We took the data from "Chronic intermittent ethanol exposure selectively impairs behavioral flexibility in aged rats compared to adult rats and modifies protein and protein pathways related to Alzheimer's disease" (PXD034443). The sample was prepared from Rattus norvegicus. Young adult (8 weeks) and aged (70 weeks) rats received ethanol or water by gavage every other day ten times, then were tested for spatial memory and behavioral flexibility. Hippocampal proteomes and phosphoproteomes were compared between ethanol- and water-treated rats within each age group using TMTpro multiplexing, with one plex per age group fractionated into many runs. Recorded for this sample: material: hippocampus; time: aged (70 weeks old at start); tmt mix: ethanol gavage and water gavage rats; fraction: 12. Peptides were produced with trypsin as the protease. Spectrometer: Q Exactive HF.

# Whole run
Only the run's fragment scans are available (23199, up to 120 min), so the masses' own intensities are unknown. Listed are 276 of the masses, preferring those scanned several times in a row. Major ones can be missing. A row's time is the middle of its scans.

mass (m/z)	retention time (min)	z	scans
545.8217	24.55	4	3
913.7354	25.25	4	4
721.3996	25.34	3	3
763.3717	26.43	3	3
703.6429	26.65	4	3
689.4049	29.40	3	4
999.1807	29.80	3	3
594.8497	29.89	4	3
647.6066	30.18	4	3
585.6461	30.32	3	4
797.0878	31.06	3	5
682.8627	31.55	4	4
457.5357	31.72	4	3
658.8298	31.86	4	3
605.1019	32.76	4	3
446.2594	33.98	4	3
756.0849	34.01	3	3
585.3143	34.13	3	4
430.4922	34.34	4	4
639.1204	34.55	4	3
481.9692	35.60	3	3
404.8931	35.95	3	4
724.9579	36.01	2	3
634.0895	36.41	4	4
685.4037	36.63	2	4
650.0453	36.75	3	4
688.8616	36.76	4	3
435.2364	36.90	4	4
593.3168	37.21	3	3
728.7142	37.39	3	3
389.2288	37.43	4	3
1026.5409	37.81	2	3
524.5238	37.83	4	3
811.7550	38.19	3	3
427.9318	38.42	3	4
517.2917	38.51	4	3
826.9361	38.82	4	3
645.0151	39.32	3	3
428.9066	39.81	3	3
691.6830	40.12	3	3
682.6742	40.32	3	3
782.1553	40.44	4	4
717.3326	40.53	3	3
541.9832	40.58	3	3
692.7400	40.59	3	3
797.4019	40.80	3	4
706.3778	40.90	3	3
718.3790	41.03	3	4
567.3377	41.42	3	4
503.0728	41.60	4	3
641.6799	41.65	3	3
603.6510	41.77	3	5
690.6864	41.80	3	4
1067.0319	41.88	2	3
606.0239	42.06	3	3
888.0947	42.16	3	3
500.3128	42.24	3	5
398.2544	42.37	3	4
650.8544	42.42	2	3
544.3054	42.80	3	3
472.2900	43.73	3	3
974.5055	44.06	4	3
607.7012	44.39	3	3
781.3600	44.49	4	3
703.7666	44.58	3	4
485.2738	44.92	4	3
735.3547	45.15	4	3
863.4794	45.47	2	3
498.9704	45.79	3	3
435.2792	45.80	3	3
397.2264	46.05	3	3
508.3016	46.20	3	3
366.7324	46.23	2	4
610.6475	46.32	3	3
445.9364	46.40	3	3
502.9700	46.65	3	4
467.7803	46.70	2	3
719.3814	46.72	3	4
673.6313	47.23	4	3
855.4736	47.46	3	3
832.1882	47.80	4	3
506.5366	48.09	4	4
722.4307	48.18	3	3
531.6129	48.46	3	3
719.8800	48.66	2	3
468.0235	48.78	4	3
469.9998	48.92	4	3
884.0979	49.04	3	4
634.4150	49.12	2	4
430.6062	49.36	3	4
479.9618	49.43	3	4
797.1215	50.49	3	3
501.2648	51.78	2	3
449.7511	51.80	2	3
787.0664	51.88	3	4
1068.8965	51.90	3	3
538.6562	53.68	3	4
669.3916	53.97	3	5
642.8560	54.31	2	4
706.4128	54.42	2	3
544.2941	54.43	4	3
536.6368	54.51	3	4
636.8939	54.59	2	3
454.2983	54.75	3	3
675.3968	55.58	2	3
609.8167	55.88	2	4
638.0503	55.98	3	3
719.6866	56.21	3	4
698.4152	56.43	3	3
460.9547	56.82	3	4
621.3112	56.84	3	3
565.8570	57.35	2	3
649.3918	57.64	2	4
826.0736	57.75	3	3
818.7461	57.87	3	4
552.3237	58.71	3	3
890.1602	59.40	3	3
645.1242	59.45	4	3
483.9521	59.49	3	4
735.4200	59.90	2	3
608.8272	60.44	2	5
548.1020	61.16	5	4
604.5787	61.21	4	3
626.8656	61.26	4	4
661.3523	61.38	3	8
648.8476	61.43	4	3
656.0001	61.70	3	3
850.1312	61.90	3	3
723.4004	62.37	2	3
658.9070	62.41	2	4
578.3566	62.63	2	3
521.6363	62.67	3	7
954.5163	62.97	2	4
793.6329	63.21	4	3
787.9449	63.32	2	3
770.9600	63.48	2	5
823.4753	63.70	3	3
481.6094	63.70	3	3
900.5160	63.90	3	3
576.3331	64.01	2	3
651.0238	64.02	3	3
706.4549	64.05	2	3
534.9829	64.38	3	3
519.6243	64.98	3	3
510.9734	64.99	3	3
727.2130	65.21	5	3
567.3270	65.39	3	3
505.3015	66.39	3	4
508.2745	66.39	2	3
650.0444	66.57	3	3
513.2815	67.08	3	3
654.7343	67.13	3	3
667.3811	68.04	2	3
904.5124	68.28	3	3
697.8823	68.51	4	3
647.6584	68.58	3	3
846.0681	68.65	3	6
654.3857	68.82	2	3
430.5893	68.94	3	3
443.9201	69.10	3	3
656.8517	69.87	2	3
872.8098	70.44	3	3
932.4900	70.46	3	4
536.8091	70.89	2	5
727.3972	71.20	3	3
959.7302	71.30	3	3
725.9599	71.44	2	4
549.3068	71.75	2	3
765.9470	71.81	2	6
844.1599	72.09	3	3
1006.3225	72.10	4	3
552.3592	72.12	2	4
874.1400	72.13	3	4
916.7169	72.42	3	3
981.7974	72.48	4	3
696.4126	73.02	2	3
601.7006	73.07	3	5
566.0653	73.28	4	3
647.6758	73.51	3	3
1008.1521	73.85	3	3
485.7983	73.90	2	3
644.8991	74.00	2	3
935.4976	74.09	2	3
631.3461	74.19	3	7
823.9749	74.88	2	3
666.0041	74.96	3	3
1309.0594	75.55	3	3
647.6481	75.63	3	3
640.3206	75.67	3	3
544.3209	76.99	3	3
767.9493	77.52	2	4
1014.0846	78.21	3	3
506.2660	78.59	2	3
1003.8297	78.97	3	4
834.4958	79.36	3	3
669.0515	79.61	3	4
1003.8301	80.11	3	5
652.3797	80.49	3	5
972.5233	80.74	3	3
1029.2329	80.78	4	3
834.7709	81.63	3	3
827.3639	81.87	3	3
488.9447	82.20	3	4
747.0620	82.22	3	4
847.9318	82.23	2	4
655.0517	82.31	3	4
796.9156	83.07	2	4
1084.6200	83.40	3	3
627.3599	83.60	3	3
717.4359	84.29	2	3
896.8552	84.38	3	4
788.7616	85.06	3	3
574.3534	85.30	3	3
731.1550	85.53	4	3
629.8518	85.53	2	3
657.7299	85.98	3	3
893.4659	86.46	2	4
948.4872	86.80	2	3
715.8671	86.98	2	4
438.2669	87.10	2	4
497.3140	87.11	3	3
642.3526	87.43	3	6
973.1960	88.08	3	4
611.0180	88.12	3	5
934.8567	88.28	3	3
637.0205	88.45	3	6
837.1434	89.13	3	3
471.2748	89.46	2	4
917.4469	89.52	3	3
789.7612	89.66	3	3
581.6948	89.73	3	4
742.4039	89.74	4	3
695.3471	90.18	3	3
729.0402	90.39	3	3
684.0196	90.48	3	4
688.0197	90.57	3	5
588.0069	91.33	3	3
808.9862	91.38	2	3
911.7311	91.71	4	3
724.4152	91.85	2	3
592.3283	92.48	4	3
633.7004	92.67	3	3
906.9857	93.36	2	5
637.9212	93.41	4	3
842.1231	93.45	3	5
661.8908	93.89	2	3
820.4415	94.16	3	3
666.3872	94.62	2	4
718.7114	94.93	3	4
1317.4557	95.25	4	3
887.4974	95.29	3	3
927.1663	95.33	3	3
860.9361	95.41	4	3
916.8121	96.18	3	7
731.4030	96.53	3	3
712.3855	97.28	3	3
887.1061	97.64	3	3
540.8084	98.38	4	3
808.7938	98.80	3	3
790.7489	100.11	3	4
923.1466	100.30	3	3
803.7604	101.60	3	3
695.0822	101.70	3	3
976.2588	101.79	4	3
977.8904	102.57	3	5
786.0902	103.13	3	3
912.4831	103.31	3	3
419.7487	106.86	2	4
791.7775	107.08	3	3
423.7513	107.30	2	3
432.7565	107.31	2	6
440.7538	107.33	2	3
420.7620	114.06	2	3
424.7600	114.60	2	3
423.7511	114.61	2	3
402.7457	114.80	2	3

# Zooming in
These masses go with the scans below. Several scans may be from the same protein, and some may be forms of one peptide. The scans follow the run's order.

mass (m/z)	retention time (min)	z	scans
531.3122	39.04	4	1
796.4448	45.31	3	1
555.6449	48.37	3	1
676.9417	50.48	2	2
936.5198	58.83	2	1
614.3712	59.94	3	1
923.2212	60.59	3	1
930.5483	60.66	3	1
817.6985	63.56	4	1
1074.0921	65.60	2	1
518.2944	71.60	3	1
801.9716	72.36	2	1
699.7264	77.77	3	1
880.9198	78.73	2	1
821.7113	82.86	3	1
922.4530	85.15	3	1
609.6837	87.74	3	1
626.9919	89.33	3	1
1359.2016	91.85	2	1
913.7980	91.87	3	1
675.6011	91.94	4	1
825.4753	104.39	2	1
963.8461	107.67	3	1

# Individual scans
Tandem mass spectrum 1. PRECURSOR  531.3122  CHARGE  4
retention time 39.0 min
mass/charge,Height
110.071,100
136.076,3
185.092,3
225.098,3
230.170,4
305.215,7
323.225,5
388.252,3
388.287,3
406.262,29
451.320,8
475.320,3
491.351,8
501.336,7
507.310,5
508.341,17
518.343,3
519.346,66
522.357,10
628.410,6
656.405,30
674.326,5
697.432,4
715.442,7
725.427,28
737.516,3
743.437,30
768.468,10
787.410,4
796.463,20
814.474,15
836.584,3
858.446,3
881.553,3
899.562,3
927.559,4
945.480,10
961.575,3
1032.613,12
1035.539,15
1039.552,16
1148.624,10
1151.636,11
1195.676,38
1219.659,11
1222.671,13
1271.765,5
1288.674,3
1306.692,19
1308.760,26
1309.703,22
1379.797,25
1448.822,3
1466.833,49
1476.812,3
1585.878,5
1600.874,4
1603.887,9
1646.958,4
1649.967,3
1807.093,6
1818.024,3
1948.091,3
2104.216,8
Annotation:
- immonium H, 110.071
- immonium Y, 136.076
- HS internal, 225.098
- intact tag, 305.215
- b1, 406.262
- y1, 451.320
- a2, 491.351
- b2-H2O, 501.336
- b2, 519.346
- y2, 522.357
- a3, 628.410
- b3, 656.405
- a4, 715.442
- b4-H2O, 725.427
- b4, 743.437
- b5-H2O, 796.463
- b5, 814.474
- a6, 899.562
- b6, 927.559
- y6, 961.575
- y7, 1032.613
- y8, 1195.676
- y9, 1308.760
- y10, 1379.797
- y11-H2O, 1448.822
- y11, 1466.833
- y12-H2O, 1585.878
- b12, 1600.874
- y12, 1603.887
Peptide call: [+304.2071]-TLHSAIYAARPDAK[+304.2071]
How sure: firm, 99%

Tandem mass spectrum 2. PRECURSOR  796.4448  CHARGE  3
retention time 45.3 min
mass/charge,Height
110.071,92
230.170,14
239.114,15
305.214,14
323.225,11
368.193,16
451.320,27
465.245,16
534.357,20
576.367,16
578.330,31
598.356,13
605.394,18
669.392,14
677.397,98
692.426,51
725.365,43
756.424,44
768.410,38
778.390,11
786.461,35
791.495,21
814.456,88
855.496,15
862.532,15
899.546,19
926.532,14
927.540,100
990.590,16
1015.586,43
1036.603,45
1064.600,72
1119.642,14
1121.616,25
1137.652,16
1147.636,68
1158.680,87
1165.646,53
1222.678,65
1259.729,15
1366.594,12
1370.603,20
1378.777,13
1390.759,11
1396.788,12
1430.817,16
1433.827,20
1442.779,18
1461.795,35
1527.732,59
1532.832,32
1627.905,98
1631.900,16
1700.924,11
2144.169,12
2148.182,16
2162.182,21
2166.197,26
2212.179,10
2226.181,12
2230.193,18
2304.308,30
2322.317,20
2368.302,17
Annotation:
- immonium H, 110.071
- HT internal, 239.114
- intact tag, 305.214
- PAGAA internal, 368.193
- y1, 451.320
- b1, 465.245
- y2-CH4SO, 534.357
- b2, 578.330
- y2, 598.356
- y3-CH4SO, 605.394
- y3, 669.392
- b3, 677.397
- y4-CH4SO, 692.426
- y4, 756.424
- a4, 786.461
- y5-CH4SO, 791.495
- b4, 814.456
- y5, 855.496
- y6-CH4SO, 862.532
- a5, 899.546
- y6, 926.532
- b5, 927.540
- y8-CH4SO, 990.590
- a6, 1036.603
- b6, 1064.600
- a7, 1137.652
- b7-H2O, 1147.636
- y10-CH4SO, 1158.680
- b7, 1165.646
- y10, 1222.678
- y11-CH4SO, 1259.729
- b10, 1390.759
- y12-CH4SO, 1396.788
- y12-H2O, 1442.779
- b11, 1461.795
- b12, 1532.832
- b13, 1631.900
- b14-H2O, 1700.924
Peptide call: [+304.2071]-C[+57.0215]IVHIHTPAGAAVSAM[+15.9949]K[+304.2071]
How sure: firm, 99%

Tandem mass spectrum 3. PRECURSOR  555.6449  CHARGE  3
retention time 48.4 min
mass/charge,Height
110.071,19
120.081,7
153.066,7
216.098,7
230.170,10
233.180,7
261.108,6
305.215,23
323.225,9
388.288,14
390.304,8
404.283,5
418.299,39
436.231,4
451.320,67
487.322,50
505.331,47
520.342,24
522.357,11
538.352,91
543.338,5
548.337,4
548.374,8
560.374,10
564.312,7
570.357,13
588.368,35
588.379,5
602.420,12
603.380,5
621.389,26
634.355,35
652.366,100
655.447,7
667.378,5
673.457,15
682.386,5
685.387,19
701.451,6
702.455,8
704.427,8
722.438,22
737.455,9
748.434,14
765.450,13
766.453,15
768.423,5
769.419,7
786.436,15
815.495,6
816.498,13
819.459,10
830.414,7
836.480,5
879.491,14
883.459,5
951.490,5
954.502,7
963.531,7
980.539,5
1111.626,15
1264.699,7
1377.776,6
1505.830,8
Annotation:
- NT internal, 216.098
- intact tag, 305.215
- a1, 390.304
- b1, 418.299
- y1, 451.320
- b2-H2O, 487.322
- b2, 505.331
- y2-H2O, 520.342
- y2, 538.352
- b3-CH4SO, 588.368
- y3-CH4SO, 621.389
- b3-H2O, 634.355
- b3, 652.366
- y3-H2O, 667.378
- y3, 685.387
- b4-CH4SO, 701.451
- y4-CH4SO, 722.438
- a4, 737.455
- b4, 765.450
- y4-H2O, 768.423
- y4, 786.436
- b5-CH4SO, 815.495
- y5-CH4SO, 836.480
- b5, 879.491
- y5-NH3, 883.459
- b6, 980.539
Peptide call: [+304.2071]-LSM[+15.9949]INTM[+15.9949]SK[+304.2071]
How sure: firm, 99%

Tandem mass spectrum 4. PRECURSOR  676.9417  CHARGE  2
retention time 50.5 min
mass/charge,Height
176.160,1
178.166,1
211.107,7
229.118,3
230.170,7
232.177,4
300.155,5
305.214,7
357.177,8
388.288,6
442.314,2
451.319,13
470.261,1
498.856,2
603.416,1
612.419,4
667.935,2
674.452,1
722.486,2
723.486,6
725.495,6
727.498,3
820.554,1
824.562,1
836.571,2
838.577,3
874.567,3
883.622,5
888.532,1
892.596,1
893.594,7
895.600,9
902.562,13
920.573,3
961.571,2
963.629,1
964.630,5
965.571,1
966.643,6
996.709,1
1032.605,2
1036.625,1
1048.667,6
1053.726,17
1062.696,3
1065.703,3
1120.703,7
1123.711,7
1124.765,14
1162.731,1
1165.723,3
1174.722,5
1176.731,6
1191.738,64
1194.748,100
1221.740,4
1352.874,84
Annotation:
- b2-H2O, 211.107
- b2, 229.118
- b3, 300.155
- intact tag, 305.214
- b4, 357.177
- y1, 451.319
- b5, 470.261
- y6++, 612.419
- parent-H2O++, 667.935
- a6, 874.567
- y2, 883.622
- b6, 902.562
- y3, 996.709
- y4, 1053.726
- y5, 1124.765
- parent, 1352.874
Peptide call: [+42.0106]-SVAGLK[+304.2071]K[+304.2071]
How sure: firm, 99%

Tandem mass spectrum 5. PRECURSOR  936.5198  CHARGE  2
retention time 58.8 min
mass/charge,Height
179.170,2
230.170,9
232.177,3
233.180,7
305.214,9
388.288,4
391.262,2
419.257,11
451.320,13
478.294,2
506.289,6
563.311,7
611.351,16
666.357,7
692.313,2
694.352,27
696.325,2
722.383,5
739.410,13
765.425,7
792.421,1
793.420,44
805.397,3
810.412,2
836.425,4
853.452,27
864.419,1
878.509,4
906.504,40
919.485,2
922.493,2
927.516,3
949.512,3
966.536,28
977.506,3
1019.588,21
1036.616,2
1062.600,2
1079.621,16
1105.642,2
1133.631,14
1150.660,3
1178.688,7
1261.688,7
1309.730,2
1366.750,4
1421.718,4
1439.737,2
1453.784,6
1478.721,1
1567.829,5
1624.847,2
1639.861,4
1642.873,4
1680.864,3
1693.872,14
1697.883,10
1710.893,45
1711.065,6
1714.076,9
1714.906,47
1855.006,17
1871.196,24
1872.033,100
Annotation:
- intact tag, 305.214
- a1, 391.262
- b1, 419.257
- y1, 451.320
- a2, 478.294
- b2, 506.289
- b3, 563.311
- y2, 611.351
- a4, 666.357
- b4, 694.352
- y3-NH3, 722.383
- y3, 739.410
- a5, 765.425
- b5, 793.420
- y4-NH3, 836.425
- y4, 853.452
- a6, 878.509
- b6, 906.504
- parent-H2O++, 927.516
- y5-NH3, 949.512
- y5, 966.536
- b7, 1019.588
- y6-NH3, 1062.600
- y6, 1079.621
- a8, 1105.642
- b8, 1133.631
- y7, 1178.688
- b9, 1261.688
- y8, 1309.730
- y9, 1366.750
- b10, 1421.718
- y10, 1453.784
- parent, 1872.033
Peptide call: [+304.2071]-NSGMVILNQC[+57.0215]K[+304.2071]
How sure: firm, 99%

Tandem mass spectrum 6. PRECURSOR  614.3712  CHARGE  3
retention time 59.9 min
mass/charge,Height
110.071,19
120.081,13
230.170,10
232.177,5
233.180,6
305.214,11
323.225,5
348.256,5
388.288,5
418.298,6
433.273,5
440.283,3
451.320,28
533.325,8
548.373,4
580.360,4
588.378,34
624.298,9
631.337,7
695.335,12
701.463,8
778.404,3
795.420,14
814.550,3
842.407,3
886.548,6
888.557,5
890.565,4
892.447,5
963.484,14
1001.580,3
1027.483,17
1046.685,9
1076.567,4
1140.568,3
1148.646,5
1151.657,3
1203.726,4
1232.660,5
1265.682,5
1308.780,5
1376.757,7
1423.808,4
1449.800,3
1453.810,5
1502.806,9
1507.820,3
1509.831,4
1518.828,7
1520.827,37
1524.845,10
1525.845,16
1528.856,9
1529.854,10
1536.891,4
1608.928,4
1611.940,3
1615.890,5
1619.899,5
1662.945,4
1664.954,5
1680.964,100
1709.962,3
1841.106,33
Annotation:
- immonium F, 120.081
- intact tag, 305.214
- b1, 418.298
- y1, 451.320
- b2, 533.325
- b4, 795.420
- y3, 1046.685
- y5, 1308.780
- y6, 1423.808
- parent, 1841.106
Peptide call: [+304.2071]-LDFDYK[+304.2071]K[+304.2071]
How sure: good, 90%

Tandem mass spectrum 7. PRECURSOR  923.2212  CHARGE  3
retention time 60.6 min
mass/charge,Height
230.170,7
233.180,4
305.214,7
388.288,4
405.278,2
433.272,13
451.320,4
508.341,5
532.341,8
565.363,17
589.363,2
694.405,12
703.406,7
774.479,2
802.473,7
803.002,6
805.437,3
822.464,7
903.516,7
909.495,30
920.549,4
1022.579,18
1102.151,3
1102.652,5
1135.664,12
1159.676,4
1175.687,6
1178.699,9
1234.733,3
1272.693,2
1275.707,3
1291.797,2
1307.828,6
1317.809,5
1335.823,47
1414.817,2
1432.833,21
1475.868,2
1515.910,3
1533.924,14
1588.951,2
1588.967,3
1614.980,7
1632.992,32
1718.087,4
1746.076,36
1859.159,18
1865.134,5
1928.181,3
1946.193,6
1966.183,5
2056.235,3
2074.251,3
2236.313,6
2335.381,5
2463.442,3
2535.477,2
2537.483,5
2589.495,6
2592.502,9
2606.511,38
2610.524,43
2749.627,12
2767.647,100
Annotation:
- intact tag, 305.214
- a1, 405.278
- b1, 433.272
- y1, 451.320
- y2, 508.341
- b2, 532.341
- y3, 565.363
- b3, 589.363
- y4, 694.405
- b4, 703.406
- a5, 774.479
- b5, 802.473
- y5-NH3, 805.437
- y5, 822.464
- b6, 903.516
- y6, 909.495
- y7, 1022.579
- b15++, 1102.151
- b15++ 13C, 1102.652
- y8, 1135.664
- y17-NH3++, 1159.676
- y9, 1234.733
- a7, 1307.828
- b7-H2O, 1317.809
- b7, 1335.823
- y11-H2O, 1414.817
- y11, 1432.833
- b9-H2O, 1515.910
- b9, 1533.924
- b10-H2O, 1614.980
- b10, 1632.992
- a11, 1718.087
- b11, 1746.076
- b12, 1859.159
- y12, 1865.134
- b13-H2O, 1928.181
- b13, 1946.193
- y13, 1966.183
- b14-H2O, 2056.235
- b14, 2074.251
- y16, 2236.313
- y17, 2335.381
- parent, 2767.647
Peptide call: [+304.2071]-QVGNVTK[+304.2071]PTVIISQEGGK[+304.2071]
How sure: firm, 99%

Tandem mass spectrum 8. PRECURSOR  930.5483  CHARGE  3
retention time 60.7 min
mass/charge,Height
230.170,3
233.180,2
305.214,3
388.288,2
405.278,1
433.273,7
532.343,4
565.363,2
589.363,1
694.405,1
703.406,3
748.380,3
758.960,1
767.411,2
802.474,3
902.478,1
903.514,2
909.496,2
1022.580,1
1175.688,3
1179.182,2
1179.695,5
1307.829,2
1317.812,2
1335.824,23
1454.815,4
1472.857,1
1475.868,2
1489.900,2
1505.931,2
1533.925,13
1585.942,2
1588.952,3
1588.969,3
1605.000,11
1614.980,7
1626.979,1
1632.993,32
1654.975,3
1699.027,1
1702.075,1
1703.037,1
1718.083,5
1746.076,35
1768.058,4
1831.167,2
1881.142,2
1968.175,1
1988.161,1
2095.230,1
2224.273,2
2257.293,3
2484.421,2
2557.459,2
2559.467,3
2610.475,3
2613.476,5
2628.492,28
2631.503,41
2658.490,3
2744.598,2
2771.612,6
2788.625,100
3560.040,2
Annotation: no ion series assigned
Peptide call: no reliable match

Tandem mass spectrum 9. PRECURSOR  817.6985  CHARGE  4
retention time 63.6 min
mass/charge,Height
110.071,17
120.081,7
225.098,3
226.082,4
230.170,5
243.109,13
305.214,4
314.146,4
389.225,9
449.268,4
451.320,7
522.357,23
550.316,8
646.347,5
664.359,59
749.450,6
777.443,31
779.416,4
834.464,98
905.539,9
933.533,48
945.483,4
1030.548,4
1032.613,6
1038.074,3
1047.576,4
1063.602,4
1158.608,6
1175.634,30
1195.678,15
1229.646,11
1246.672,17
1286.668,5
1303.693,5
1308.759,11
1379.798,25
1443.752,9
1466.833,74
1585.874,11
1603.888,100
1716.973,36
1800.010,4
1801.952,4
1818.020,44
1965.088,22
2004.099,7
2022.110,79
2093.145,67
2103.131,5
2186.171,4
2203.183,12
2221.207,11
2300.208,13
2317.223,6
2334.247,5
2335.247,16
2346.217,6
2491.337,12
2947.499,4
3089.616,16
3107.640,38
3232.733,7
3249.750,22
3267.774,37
Compared with scan 1, this peptide measures about 1145.55 Da heavier. Recurring here: that scan's y1, y2, y7, y8, y9, y10, y11 and y12. Shifted by that mass: that scan's b3 to 1801.952 (b15 here).
Annotation:
- immonium H, 110.071
- immonium F, 120.081
- HS internal, 225.098
- NQ internal, 243.109
- intact tag, 305.214
- NQA internal, 314.146
- b2, 449.268
- y1, 451.320
- y2, 522.357
- b3, 550.316
- b4-H2O, 646.347
- b4, 664.359
- a5, 749.450
- b5, 777.443
- b6, 834.464
- a7, 905.539
- b7, 933.533
- b8-NH3, 1030.548
- y7, 1032.613
- y17-H2O++, 1038.074
- b8, 1047.576
- b9-NH3, 1158.608
- b9, 1175.634
- y8, 1195.678
- b10-NH3, 1229.646
- b10, 1246.672
- b11-NH3, 1286.668
- b11, 1303.693
- y9, 1308.759
- y10, 1379.798
- y11, 1466.833
- y12-H2O, 1585.874
- y12, 1603.888
- y13, 1716.973
- y14-H2O, 1800.010
- b15, 1801.952
- y14, 1818.020
- y15, 1965.088
- y16-H2O, 2004.099
- y16, 2022.110
- y17, 2093.145
- y18-H2O, 2203.183
- y18, 2221.207
- y19-H2O, 2317.223
- y19, 2335.247
- y21, 2491.337
- parent, 3267.774
Peptide call: [+304.2071]-GSTNLGVNQAGFTLHSAIYAARPDAK[+304.2071]
How sure: firm, 99%

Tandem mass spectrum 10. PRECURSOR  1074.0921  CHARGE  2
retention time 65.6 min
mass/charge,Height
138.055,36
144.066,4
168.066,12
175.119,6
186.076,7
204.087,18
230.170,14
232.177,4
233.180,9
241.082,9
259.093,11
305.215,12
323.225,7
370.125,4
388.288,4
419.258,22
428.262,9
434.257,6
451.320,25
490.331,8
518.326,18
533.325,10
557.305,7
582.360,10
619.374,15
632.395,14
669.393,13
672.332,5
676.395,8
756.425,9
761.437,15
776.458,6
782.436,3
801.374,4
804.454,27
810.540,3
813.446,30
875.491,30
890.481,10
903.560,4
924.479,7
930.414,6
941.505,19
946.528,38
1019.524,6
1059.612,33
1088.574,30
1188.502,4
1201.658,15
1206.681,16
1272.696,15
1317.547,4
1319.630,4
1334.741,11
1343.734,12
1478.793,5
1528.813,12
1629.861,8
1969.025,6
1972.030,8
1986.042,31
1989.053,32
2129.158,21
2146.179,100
Annotation:
- intact tag, 305.215
- b1, 419.258
- y1, 451.320
- a2, 490.331
- b2, 518.326
- y2, 582.360
- b3, 619.374
- y3, 669.393
- b4, 676.395
- y4, 756.425
- a5, 776.458
- b5, 804.454
- y5, 813.446
- b6, 875.491
- y6-NH3, 924.479
- y6, 941.505
- b7, 946.528
- b8, 1059.612
- y7, 1088.574
- y8, 1201.658
- b9, 1206.681
- y9, 1272.696
- b10, 1334.741
- y10, 1343.734
- b12, 1478.793
- y12, 1528.813
- y13, 1629.861
Peptide call: [+304.2071]-NVTGQAALFQGSSMK[+304.2071]
How sure: firm, 99%

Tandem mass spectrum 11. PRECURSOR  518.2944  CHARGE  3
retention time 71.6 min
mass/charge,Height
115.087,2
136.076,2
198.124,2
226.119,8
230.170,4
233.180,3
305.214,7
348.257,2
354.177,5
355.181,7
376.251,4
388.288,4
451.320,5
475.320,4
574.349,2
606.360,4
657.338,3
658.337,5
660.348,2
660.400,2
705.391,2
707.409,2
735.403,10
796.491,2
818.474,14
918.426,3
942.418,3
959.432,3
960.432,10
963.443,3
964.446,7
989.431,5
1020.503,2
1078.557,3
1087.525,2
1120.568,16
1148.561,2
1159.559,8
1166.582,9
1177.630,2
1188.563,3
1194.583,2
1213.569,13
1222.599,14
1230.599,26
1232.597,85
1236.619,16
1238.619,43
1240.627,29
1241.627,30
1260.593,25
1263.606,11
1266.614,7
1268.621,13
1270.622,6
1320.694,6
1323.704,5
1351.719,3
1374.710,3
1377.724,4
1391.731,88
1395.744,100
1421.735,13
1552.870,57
Annotation: no ion series assigned
Peptide call: no confident match

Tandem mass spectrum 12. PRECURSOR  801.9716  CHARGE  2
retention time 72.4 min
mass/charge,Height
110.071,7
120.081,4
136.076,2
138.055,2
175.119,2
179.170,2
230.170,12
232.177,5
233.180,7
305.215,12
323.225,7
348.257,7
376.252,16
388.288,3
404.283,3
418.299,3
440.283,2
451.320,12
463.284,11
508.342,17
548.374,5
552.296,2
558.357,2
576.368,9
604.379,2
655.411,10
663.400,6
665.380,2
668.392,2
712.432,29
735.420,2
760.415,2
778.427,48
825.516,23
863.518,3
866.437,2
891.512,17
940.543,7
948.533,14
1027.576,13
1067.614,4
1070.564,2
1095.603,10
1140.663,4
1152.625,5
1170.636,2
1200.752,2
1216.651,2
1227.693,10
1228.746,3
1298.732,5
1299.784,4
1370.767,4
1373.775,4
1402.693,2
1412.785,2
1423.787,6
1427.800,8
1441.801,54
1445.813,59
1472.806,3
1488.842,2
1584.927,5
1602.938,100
Annotation:
- immonium F, 120.081
- intact tag, 305.215
- a1, 348.257
- b1, 376.252
- y1, 451.320
- b2, 463.284
- y2, 508.342
- a3, 548.374
- b3-H2O, 558.357
- b3, 576.368
- y3, 655.411
- b4, 663.400
- y4, 712.432
- b5-H2O, 760.415
- b5, 778.427
- y5, 825.516
- a6, 863.518
- b6, 891.512
- y6, 940.543
- b7, 948.533
- y7, 1027.576
- a8, 1067.614
- b8, 1095.603
- y8, 1140.663
- b9, 1152.625
- y9, 1227.693
- parent, 1602.938
Peptide call: [+304.2071]-ASLSDIGFGK[+304.2071]
How sure: firm, 99%

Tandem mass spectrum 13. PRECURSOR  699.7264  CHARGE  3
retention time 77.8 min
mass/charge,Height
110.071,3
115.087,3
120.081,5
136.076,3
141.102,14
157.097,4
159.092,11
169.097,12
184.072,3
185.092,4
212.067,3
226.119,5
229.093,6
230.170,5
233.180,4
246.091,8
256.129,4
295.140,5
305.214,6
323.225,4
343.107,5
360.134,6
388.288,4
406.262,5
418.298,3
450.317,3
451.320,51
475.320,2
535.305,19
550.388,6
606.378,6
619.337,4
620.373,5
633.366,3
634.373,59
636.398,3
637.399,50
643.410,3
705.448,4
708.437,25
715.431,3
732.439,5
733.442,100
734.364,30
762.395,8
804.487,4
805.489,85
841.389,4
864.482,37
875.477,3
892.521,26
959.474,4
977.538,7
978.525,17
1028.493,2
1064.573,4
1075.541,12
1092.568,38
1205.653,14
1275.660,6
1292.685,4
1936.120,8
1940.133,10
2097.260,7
Annotation:
- PA-CO internal, 141.102
- SP-CO internal, 157.097
- immonium W, 159.092
- PA internal, 169.097
- SP internal, 185.092
- NN internal, 229.093
- MN internal, 246.091
- SPA internal, 256.129
- intact tag, 305.214
- MNN internal, 360.134
- b1, 406.262
- y1, 451.320
- b2, 535.305
- a3, 606.378
- y2-NH3, 620.373
- b3, 634.373
- y2, 637.399
- a4, 705.448
- y3, 708.437
- b4-H2O, 715.431
- b4, 733.442
- y4, 805.489
- b5, 864.482
- y5, 892.521
- b6, 978.525
- a7, 1064.573
- b7-NH3, 1075.541
- b7, 1092.568
- b8, 1205.653
- b9-NH3, 1275.660
- b9, 1292.685
Peptide call: [+304.2071]-TEVVMNNLSPAWK[+304.2071]
How sure: firm, 99%

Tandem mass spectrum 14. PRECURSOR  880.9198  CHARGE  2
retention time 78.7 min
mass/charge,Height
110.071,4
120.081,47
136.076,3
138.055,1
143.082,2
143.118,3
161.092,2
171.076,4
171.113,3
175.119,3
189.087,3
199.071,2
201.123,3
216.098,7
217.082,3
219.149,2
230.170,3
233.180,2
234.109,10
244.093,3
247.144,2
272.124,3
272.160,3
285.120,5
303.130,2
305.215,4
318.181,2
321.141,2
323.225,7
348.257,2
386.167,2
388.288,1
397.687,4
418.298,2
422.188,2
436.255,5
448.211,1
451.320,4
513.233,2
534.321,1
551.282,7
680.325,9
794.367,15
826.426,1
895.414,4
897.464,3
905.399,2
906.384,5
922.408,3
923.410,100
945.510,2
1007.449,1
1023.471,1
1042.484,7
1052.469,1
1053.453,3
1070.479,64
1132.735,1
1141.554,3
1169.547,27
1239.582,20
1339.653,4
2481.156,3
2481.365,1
Annotation:
- immonium F, 120.081
- VA-CO internal, 143.118
- TS-CO internal, 161.092
- TS-H2O internal, 171.076
- VA internal, 171.113
- TS internal, 189.087
- VT internal, 201.123
- y2-H2O, 216.098
- y2-NH3, 217.082
- FV-CO internal, 219.149
- y2, 234.109
- EN internal, 244.093
- FV internal, 247.144
- AVT internal, 272.160
- y3-H2O, 303.130
- intact tag, 305.215
- FVA internal, 318.181
- y3, 321.141
- y4, 422.188
- b1, 436.255
- b2, 551.282
- b3, 680.325
- b4, 794.367
- a5, 895.414
- b5-H2O, 905.399
- b5-NH3, 906.384
- b5, 923.410
- a6, 1042.484
- b6-H2O, 1052.469
- b6-NH3, 1053.453
- b6, 1070.479
- a7, 1141.554
- b7, 1169.547
- b9, 1339.653
Peptide call: [+304.2071]-MDENEFVAVTSTN
How sure: firm, 99%

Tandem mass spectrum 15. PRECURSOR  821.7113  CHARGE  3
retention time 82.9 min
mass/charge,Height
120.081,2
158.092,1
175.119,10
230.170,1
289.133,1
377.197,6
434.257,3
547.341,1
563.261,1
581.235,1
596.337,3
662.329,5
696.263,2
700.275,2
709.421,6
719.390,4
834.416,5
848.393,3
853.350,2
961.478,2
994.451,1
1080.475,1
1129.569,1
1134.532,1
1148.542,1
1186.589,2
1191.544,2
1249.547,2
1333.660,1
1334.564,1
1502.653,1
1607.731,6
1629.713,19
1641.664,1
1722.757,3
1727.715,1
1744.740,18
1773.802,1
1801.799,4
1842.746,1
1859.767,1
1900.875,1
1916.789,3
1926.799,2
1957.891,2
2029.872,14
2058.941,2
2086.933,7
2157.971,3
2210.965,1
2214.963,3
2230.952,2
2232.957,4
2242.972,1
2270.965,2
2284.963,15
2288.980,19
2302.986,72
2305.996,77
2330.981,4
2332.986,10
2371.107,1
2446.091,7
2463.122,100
Annotation: no ion series assigned
Peptide call: none found

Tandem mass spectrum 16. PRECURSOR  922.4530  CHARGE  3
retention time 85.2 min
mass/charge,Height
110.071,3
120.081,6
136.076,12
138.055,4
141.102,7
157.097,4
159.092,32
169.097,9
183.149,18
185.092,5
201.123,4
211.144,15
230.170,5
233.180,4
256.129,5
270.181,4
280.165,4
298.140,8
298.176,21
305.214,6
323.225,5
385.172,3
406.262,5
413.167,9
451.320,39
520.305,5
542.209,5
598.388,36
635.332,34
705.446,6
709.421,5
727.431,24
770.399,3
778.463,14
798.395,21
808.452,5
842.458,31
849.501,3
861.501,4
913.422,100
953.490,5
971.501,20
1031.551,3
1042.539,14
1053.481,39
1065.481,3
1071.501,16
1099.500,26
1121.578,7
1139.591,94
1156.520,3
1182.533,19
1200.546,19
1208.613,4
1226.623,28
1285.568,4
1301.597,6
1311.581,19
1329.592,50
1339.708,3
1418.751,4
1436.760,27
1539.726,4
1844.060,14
Annotation:
- immonium F, 120.081
- immonium Y, 136.076
- PA-CO internal, 141.102
- SP-CO internal, 157.097
- immonium W, 159.092
- PA internal, 169.097
- PL-CO internal, 183.149
- SP internal, 185.092
- LS internal, 201.123
- PL internal, 211.144
- SPA internal, 256.129
- PLS-H2O internal, 280.165
- PAE internal, 298.140
- PLS internal, 298.176
- intact tag, 305.214
- SPAE internal, 385.172
- b1, 406.262
- PAED internal, 413.167
- y1, 451.320
- b2, 520.305
- PAEDE internal, 542.209
- y2, 598.388
- b3, 635.332
- y3-H2O, 709.421
- y3, 727.431
- a4, 770.399
- b4, 798.395
- y4, 842.458
- b5, 913.422
- y5-H2O, 953.490
- y5, 971.501
- y6, 1042.539
- a6, 1071.501
- b6, 1099.500
- y7-H2O, 1121.578
- y7, 1139.591
- b7-H2O, 1182.533
- b7, 1200.546
- y8-H2O, 1208.613
- y8, 1226.623
- a8, 1301.597
- b8-H2O, 1311.581
- b8, 1329.592
- y9, 1339.708
- y10-H2O, 1418.751
- y10, 1436.760
- b10, 1539.726
Peptide call: [+304.2071]-TNDYDWTEPLSPAEDEFK[+304.2071]
How sure: firm, 99%

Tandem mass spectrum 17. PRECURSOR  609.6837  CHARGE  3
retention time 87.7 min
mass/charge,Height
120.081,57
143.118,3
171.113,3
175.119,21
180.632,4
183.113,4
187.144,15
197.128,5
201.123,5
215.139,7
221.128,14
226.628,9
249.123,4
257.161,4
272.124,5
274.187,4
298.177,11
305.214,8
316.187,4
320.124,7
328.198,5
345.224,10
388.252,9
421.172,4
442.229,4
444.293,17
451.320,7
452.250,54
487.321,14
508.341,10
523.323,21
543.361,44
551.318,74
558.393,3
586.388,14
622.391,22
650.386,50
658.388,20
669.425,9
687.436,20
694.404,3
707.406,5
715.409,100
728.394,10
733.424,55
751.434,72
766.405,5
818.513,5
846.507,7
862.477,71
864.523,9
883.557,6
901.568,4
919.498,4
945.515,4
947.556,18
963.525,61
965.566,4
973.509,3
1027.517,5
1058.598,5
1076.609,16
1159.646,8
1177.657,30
Annotation:
- immonium F, 120.081
- VA-CO internal, 143.118
- VA internal, 171.113
- y1, 175.119
- VT-H2O internal, 183.113
- TL-CO internal, 187.144
- TL-H2O internal, 197.128
- VT internal, 201.123
- TL internal, 215.139
- TF-CO internal, 221.128
- TF internal, 249.123
- y2-NH3, 257.161
- GDV internal, 272.124
- y2, 274.187
- TLT-H2O internal, 298.177
- intact tag, 305.214
- TLT internal, 316.187
- FGD internal, 320.124
- y3-NH3, 328.198
- y3, 345.224
- TFGD internal, 421.172
- y4, 444.293
- b1, 452.250
- b2-CH4SO, 487.321
- a2, 523.323
- y5, 543.361
- b2, 551.318
- b3-CH4SO, 586.388
- a3, 622.391
- b3, 650.386
- y6, 658.388
- b4-CH4SO, 687.436
- y7, 715.409
- b4-H2O, 733.424
- b4, 751.434
- b5-H2O, 846.507
- y8, 862.477
- b5, 864.523
- b6-CH4SO, 901.568
- y9-H2O, 945.515
- b6-H2O, 947.556
- y9, 963.525
- b6, 965.566
- y10-H2O, 1058.598
- y10, 1076.609
- y11-H2O, 1159.646
- y11, 1177.657
Peptide call: [+304.2071]-M[+15.9949]VVTLTFGDVVAVR
How sure: firm, 99%

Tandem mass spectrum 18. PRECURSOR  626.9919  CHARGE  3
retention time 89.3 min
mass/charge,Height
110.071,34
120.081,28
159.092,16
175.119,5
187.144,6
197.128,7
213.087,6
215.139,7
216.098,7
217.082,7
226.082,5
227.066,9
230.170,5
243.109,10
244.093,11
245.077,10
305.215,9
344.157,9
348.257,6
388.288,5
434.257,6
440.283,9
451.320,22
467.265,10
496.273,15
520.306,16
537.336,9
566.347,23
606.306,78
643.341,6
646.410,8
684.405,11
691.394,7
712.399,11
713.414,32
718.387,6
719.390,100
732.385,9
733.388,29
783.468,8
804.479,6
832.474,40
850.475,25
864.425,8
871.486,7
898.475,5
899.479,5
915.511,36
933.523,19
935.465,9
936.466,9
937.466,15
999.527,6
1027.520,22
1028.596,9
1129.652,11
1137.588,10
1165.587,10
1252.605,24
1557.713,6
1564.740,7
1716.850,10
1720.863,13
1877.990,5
Annotation:
- y2-H2O, 244.093
- y2-NH3, 245.077
- intact tag, 305.215
- TNQ internal, 344.157
- b1, 434.257
- b3, 606.306
- a4, 691.394
- b4, 719.390
- a5, 804.479
- b5, 832.474
- b6-H2O, 915.511
- b6, 933.523
- b7-H2O, 1028.596
- b8-H2O, 1129.652
Peptide call: [+304.2071]-EGDIITLTNQIDEN
How sure: fair, 70%
Could also be: [+304.2071]-EGDLITLTNQIDEN - speculative, 15%
Leucine and isoleucine cannot be told apart here.

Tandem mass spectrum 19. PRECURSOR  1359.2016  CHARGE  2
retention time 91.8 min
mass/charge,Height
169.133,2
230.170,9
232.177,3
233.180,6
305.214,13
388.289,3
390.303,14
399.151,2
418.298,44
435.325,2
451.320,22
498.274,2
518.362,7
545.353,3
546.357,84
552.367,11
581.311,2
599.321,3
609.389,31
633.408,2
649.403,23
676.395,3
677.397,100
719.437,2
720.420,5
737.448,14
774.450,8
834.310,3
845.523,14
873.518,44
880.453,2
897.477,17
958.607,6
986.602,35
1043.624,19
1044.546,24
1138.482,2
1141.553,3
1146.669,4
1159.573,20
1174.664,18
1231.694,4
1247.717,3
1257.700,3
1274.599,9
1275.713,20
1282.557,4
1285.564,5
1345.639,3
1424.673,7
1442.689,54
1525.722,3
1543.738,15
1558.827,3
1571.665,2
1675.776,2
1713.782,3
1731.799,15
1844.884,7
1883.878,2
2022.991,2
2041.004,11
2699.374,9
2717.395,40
Annotation:
- intact tag, 305.214
- a1, 390.303
- PADD internal, 399.151
- b1, 418.298
- y1, 451.320
- PVLGM internal, 498.274
- a2, 518.362
- b2, 546.357
- y2, 552.367
- PVLGMT internal, 599.321
- y3, 609.389
- a3, 649.403
- b3, 677.397
- y4-H2O, 719.437
- y4-NH3, 720.420
- y4, 737.448
- b4, 774.450
- a5, 845.523
- b5, 873.518
- y5-NH3, 880.453
- y5, 897.477
- a6, 958.607
- b6, 986.602
- b7, 1043.624
- y6, 1044.546
- y7-H2O, 1141.553
- a8, 1146.669
- y7, 1159.573
- b8, 1174.664
- a9, 1247.717
- b9-H2O, 1257.700
- y8, 1274.599
- b9, 1275.713
- y9, 1345.639
- y10-H2O, 1424.673
- y10, 1442.689
- y11-H2O, 1525.722
- y11, 1543.738
- b12, 1558.827
- y13-H2O, 1713.782
- y13, 1731.799
- y14, 1844.884
- y16-H2O, 2022.991
- y16, 2041.004
- parent, 2717.395
Peptide call: [+304.2071]-LQMPVLGMTPADDFC[+57.0215]QGTK[+304.2071]
How sure: firm, 99%

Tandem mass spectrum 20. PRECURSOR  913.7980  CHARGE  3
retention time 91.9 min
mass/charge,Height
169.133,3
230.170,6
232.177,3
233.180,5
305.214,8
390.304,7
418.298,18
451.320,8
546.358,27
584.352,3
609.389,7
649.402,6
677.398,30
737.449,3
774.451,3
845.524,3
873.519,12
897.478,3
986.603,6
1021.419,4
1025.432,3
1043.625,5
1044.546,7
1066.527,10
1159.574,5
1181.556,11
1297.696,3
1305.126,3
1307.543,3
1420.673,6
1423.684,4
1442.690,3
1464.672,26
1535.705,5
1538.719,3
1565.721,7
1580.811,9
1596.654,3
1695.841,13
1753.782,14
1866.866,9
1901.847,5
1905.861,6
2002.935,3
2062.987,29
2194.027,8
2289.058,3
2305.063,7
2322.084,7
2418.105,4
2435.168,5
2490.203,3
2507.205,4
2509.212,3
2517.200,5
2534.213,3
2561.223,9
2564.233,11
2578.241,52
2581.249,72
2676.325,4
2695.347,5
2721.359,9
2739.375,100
Relative to scan 19, the neutral mass is about 21.98 Da heavier. Shared peaks include scan 19's b6, b7, y1, y3, y4, y5, y6 and y7. Shifted by that mass: that scan's b12 to 1580.811, y10 to 1464.672, y11 to 1565.721, y13 to 1753.782, y14 to 1866.866.
Annotation:
- intact tag, 305.214
- a1, 390.304
- b1, 418.298
- y1, 451.320
- b2, 546.358
- y3, 609.389
- a3, 649.402
- b3, 677.398
- y4, 737.449
- b4, 774.451
- a5, 845.524
- b5, 873.519
- y5, 897.478
- b6, 986.603
- b7, 1043.625
- y6, 1044.546
- y7, 1159.574
- y10, 1464.672
- y11, 1565.721
- b12, 1580.811
- b13, 1695.841
- y13, 1753.782
- y14, 1866.866
- b15, 2002.935
- y16, 2062.987
- y17, 2194.027
- b18, 2289.058
- y18-NH3, 2305.063
- y18, 2322.084
- parent, 2739.375
Peptide call: [+304.2071]-LQMPVLGMTPADDFC[+57.0215]QGTK[+304.2071] with a sodium ion in place of a proton (+21.982 Da) (unlocalised)
How sure: good, 90%

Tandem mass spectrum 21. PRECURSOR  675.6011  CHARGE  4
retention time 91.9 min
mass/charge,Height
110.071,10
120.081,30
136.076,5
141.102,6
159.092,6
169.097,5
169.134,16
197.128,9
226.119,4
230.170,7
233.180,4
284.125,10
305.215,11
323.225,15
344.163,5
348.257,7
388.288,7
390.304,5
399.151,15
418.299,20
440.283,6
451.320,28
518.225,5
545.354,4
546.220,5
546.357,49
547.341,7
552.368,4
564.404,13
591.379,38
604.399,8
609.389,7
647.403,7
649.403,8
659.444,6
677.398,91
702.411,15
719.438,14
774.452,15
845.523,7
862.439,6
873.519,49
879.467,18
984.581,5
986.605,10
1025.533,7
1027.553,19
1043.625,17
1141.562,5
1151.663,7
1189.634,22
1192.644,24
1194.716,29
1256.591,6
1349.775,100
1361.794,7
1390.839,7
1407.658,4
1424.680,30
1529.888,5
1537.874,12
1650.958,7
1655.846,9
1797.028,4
Annotation: no ion series assigned
Peptide call: none found

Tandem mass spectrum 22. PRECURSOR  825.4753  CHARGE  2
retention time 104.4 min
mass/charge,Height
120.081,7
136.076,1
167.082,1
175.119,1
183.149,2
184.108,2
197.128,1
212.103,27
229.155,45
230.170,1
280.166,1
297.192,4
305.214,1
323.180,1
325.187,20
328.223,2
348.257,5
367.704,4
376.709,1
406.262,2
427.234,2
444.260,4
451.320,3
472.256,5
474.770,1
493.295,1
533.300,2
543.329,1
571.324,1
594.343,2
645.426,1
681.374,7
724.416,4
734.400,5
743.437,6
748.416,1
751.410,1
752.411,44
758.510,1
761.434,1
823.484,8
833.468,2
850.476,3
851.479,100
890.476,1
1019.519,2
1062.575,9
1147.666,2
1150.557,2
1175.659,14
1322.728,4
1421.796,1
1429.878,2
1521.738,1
Annotation:
- immonium F, 120.081
- PN-CO internal, 184.108
- VP internal, 197.128
- PN internal, 212.103
- y2, 229.155
- intact tag, 305.214
- PNL internal, 325.187
- y3, 328.223
- b1, 406.262
- PNLF internal, 472.256
- b2, 493.295
- PNLFV internal, 571.324
- b3, 594.343
- b4, 681.374
- a5, 724.416
- b5-H2O, 734.400
- b5, 752.411
- a6, 823.484
- b6-H2O, 833.468
- b6, 851.479
- b8, 1062.575
- a9, 1147.666
- b9, 1175.659
- b10, 1322.728
- b11, 1421.796
Peptide call: [+304.2071]-TSTSAVPNLFVPL
How sure: firm, 99%

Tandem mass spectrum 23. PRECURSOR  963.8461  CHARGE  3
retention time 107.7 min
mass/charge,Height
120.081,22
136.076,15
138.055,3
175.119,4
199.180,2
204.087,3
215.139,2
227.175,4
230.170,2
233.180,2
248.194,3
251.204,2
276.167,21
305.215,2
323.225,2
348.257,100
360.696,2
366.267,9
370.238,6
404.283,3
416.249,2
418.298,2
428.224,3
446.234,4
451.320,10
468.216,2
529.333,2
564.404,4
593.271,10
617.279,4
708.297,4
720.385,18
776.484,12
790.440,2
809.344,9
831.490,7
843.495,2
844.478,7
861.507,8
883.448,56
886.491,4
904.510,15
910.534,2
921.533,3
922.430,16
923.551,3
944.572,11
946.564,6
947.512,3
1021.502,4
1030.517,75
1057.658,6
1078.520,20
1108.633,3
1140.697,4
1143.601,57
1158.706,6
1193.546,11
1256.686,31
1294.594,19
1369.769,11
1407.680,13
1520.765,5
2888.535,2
Annotation:
- immonium F, 120.081
- immonium Y, 136.076
- y1, 175.119
- IL-CO internal, 199.180
- LT internal, 215.139
- IL internal, 227.175
- y2, 276.167
- intact tag, 305.215
- y5, 593.271
- y6, 708.297
- b4, 720.385
- y7, 809.344
- b5, 883.448
- y8, 922.430
- y9, 1021.502
- b6, 1030.517
- y10, 1078.520
- b7, 1143.601
- y11, 1193.546
- b8, 1256.686
- y12, 1294.594
- b9, 1369.769
- y13, 1407.680
- y14, 1520.765
Peptide call: [+304.2071]-EASQYFILLILTDGVITDMADTR
How sure: firm, 99%

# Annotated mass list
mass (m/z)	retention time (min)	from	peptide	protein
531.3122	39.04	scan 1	[+304.2071]-TLHSAIYAARPDAK[+304.2071]	Add1
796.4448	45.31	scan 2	[+304.2071]-C[+57.0215]IVHIHTPAGAAVSAM[+15.9949]K[+304.2071]	Add1
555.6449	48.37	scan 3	[+304.2071]-LSM[+15.9949]INTM[+15.9949]SK[+304.2071]	Sh3gl2
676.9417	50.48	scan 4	[+42.0106]-SVAGLK[+304.2071]K[+304.2071]	Sh3gl2 (or a close relative)
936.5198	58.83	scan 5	[+304.2071]-NSGMVILNQC[+57.0215]K[+304.2071]	Cpne4
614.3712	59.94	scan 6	[+304.2071]-LDFDYK[+304.2071]K[+304.2071]	Sh3gl2 (or a close relative)
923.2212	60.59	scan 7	[+304.2071]-QVGNVTK[+304.2071]PTVIISQEGGK[+304.2071]	Fabp7
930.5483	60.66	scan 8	not assigned	-
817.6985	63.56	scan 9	[+304.2071]-GSTNLGVNQAGFTLHSAIYAARPDAK[+304.2071]	Add1
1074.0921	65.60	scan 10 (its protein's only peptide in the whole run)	[+304.2071]-NVTGQAALFQGSSMK[+304.2071]	Phactr3 (rests on one peptide)
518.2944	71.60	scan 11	not assigned	-
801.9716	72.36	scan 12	[+304.2071]-ASLSDIGFGK[+304.2071]	Cdk18
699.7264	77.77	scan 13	[+304.2071]-TEVVMNNLSPAWK[+304.2071]	Cpne4
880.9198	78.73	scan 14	[+304.2071]-MDENEFVAVTSTN	Dpysl4
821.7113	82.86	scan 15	not assigned	-
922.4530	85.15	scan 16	[+304.2071]-TNDYDWTEPLSPAEDEFK[+304.2071]	Dpp9
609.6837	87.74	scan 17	[+304.2071]-M[+15.9949]VVTLTFGDVVAVR	Fabp7
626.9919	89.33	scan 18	[+304.2071]-EGDIITLTNQIDEN (I or L uncertain)	Sh3gl2 (or a close relative)
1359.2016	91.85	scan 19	[+304.2071]-LQMPVLGMTPADDFC[+57.0215]QGTK[+304.2071]	Dpysl4
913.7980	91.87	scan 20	[+304.2071]-LQMPVLGMTPADDFC[+57.0215]QGTK[+304.2071] + a sodium ion in place of a proton (+21.982 Da) (site open)	Dpysl4
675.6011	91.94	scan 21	not assigned	-
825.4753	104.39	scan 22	[+304.2071]-TSTSAVPNLFVPL	Add1
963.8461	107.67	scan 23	[+304.2071]-EASQYFILLILTDGVITDMADTR	Cpne4

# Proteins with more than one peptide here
- Scans 1, 2, 9 and 22: 4 peptides of Alpha-adducin (Add1, Q63028). These scans cover residues 210-252 and 480-492 of its 735 residues.
- Scans 3, 4, 6 and 18: 4 peptides of Endophilin-A1 (Sh3gl2, O35179). These scans cover residues 2-8, 68-76, 166-172 and 313-326 of its 352 residues. 3 of the peptides could also come from a close relative.
- Scans 5, 13 and 23: 3 peptides of Copine 4 (Cpne4, A0ABK0LVU1). These scans cover residues 214-226, 297-307 and 450-472 of its 575 residues.
- Scans 7 and 17: 2 peptides of Fatty acid-binding protein, brain (Fabp7, P55051). These scans cover residues 32-49 and 114-127 of its 132 residues.
- Scans 14, 19 and 20: 2 peptides of Dihydropyrimidinase-related protein 4 (Dpysl4, Q62951). These scans cover residues 68-86 and 367-379 of its 564 residues.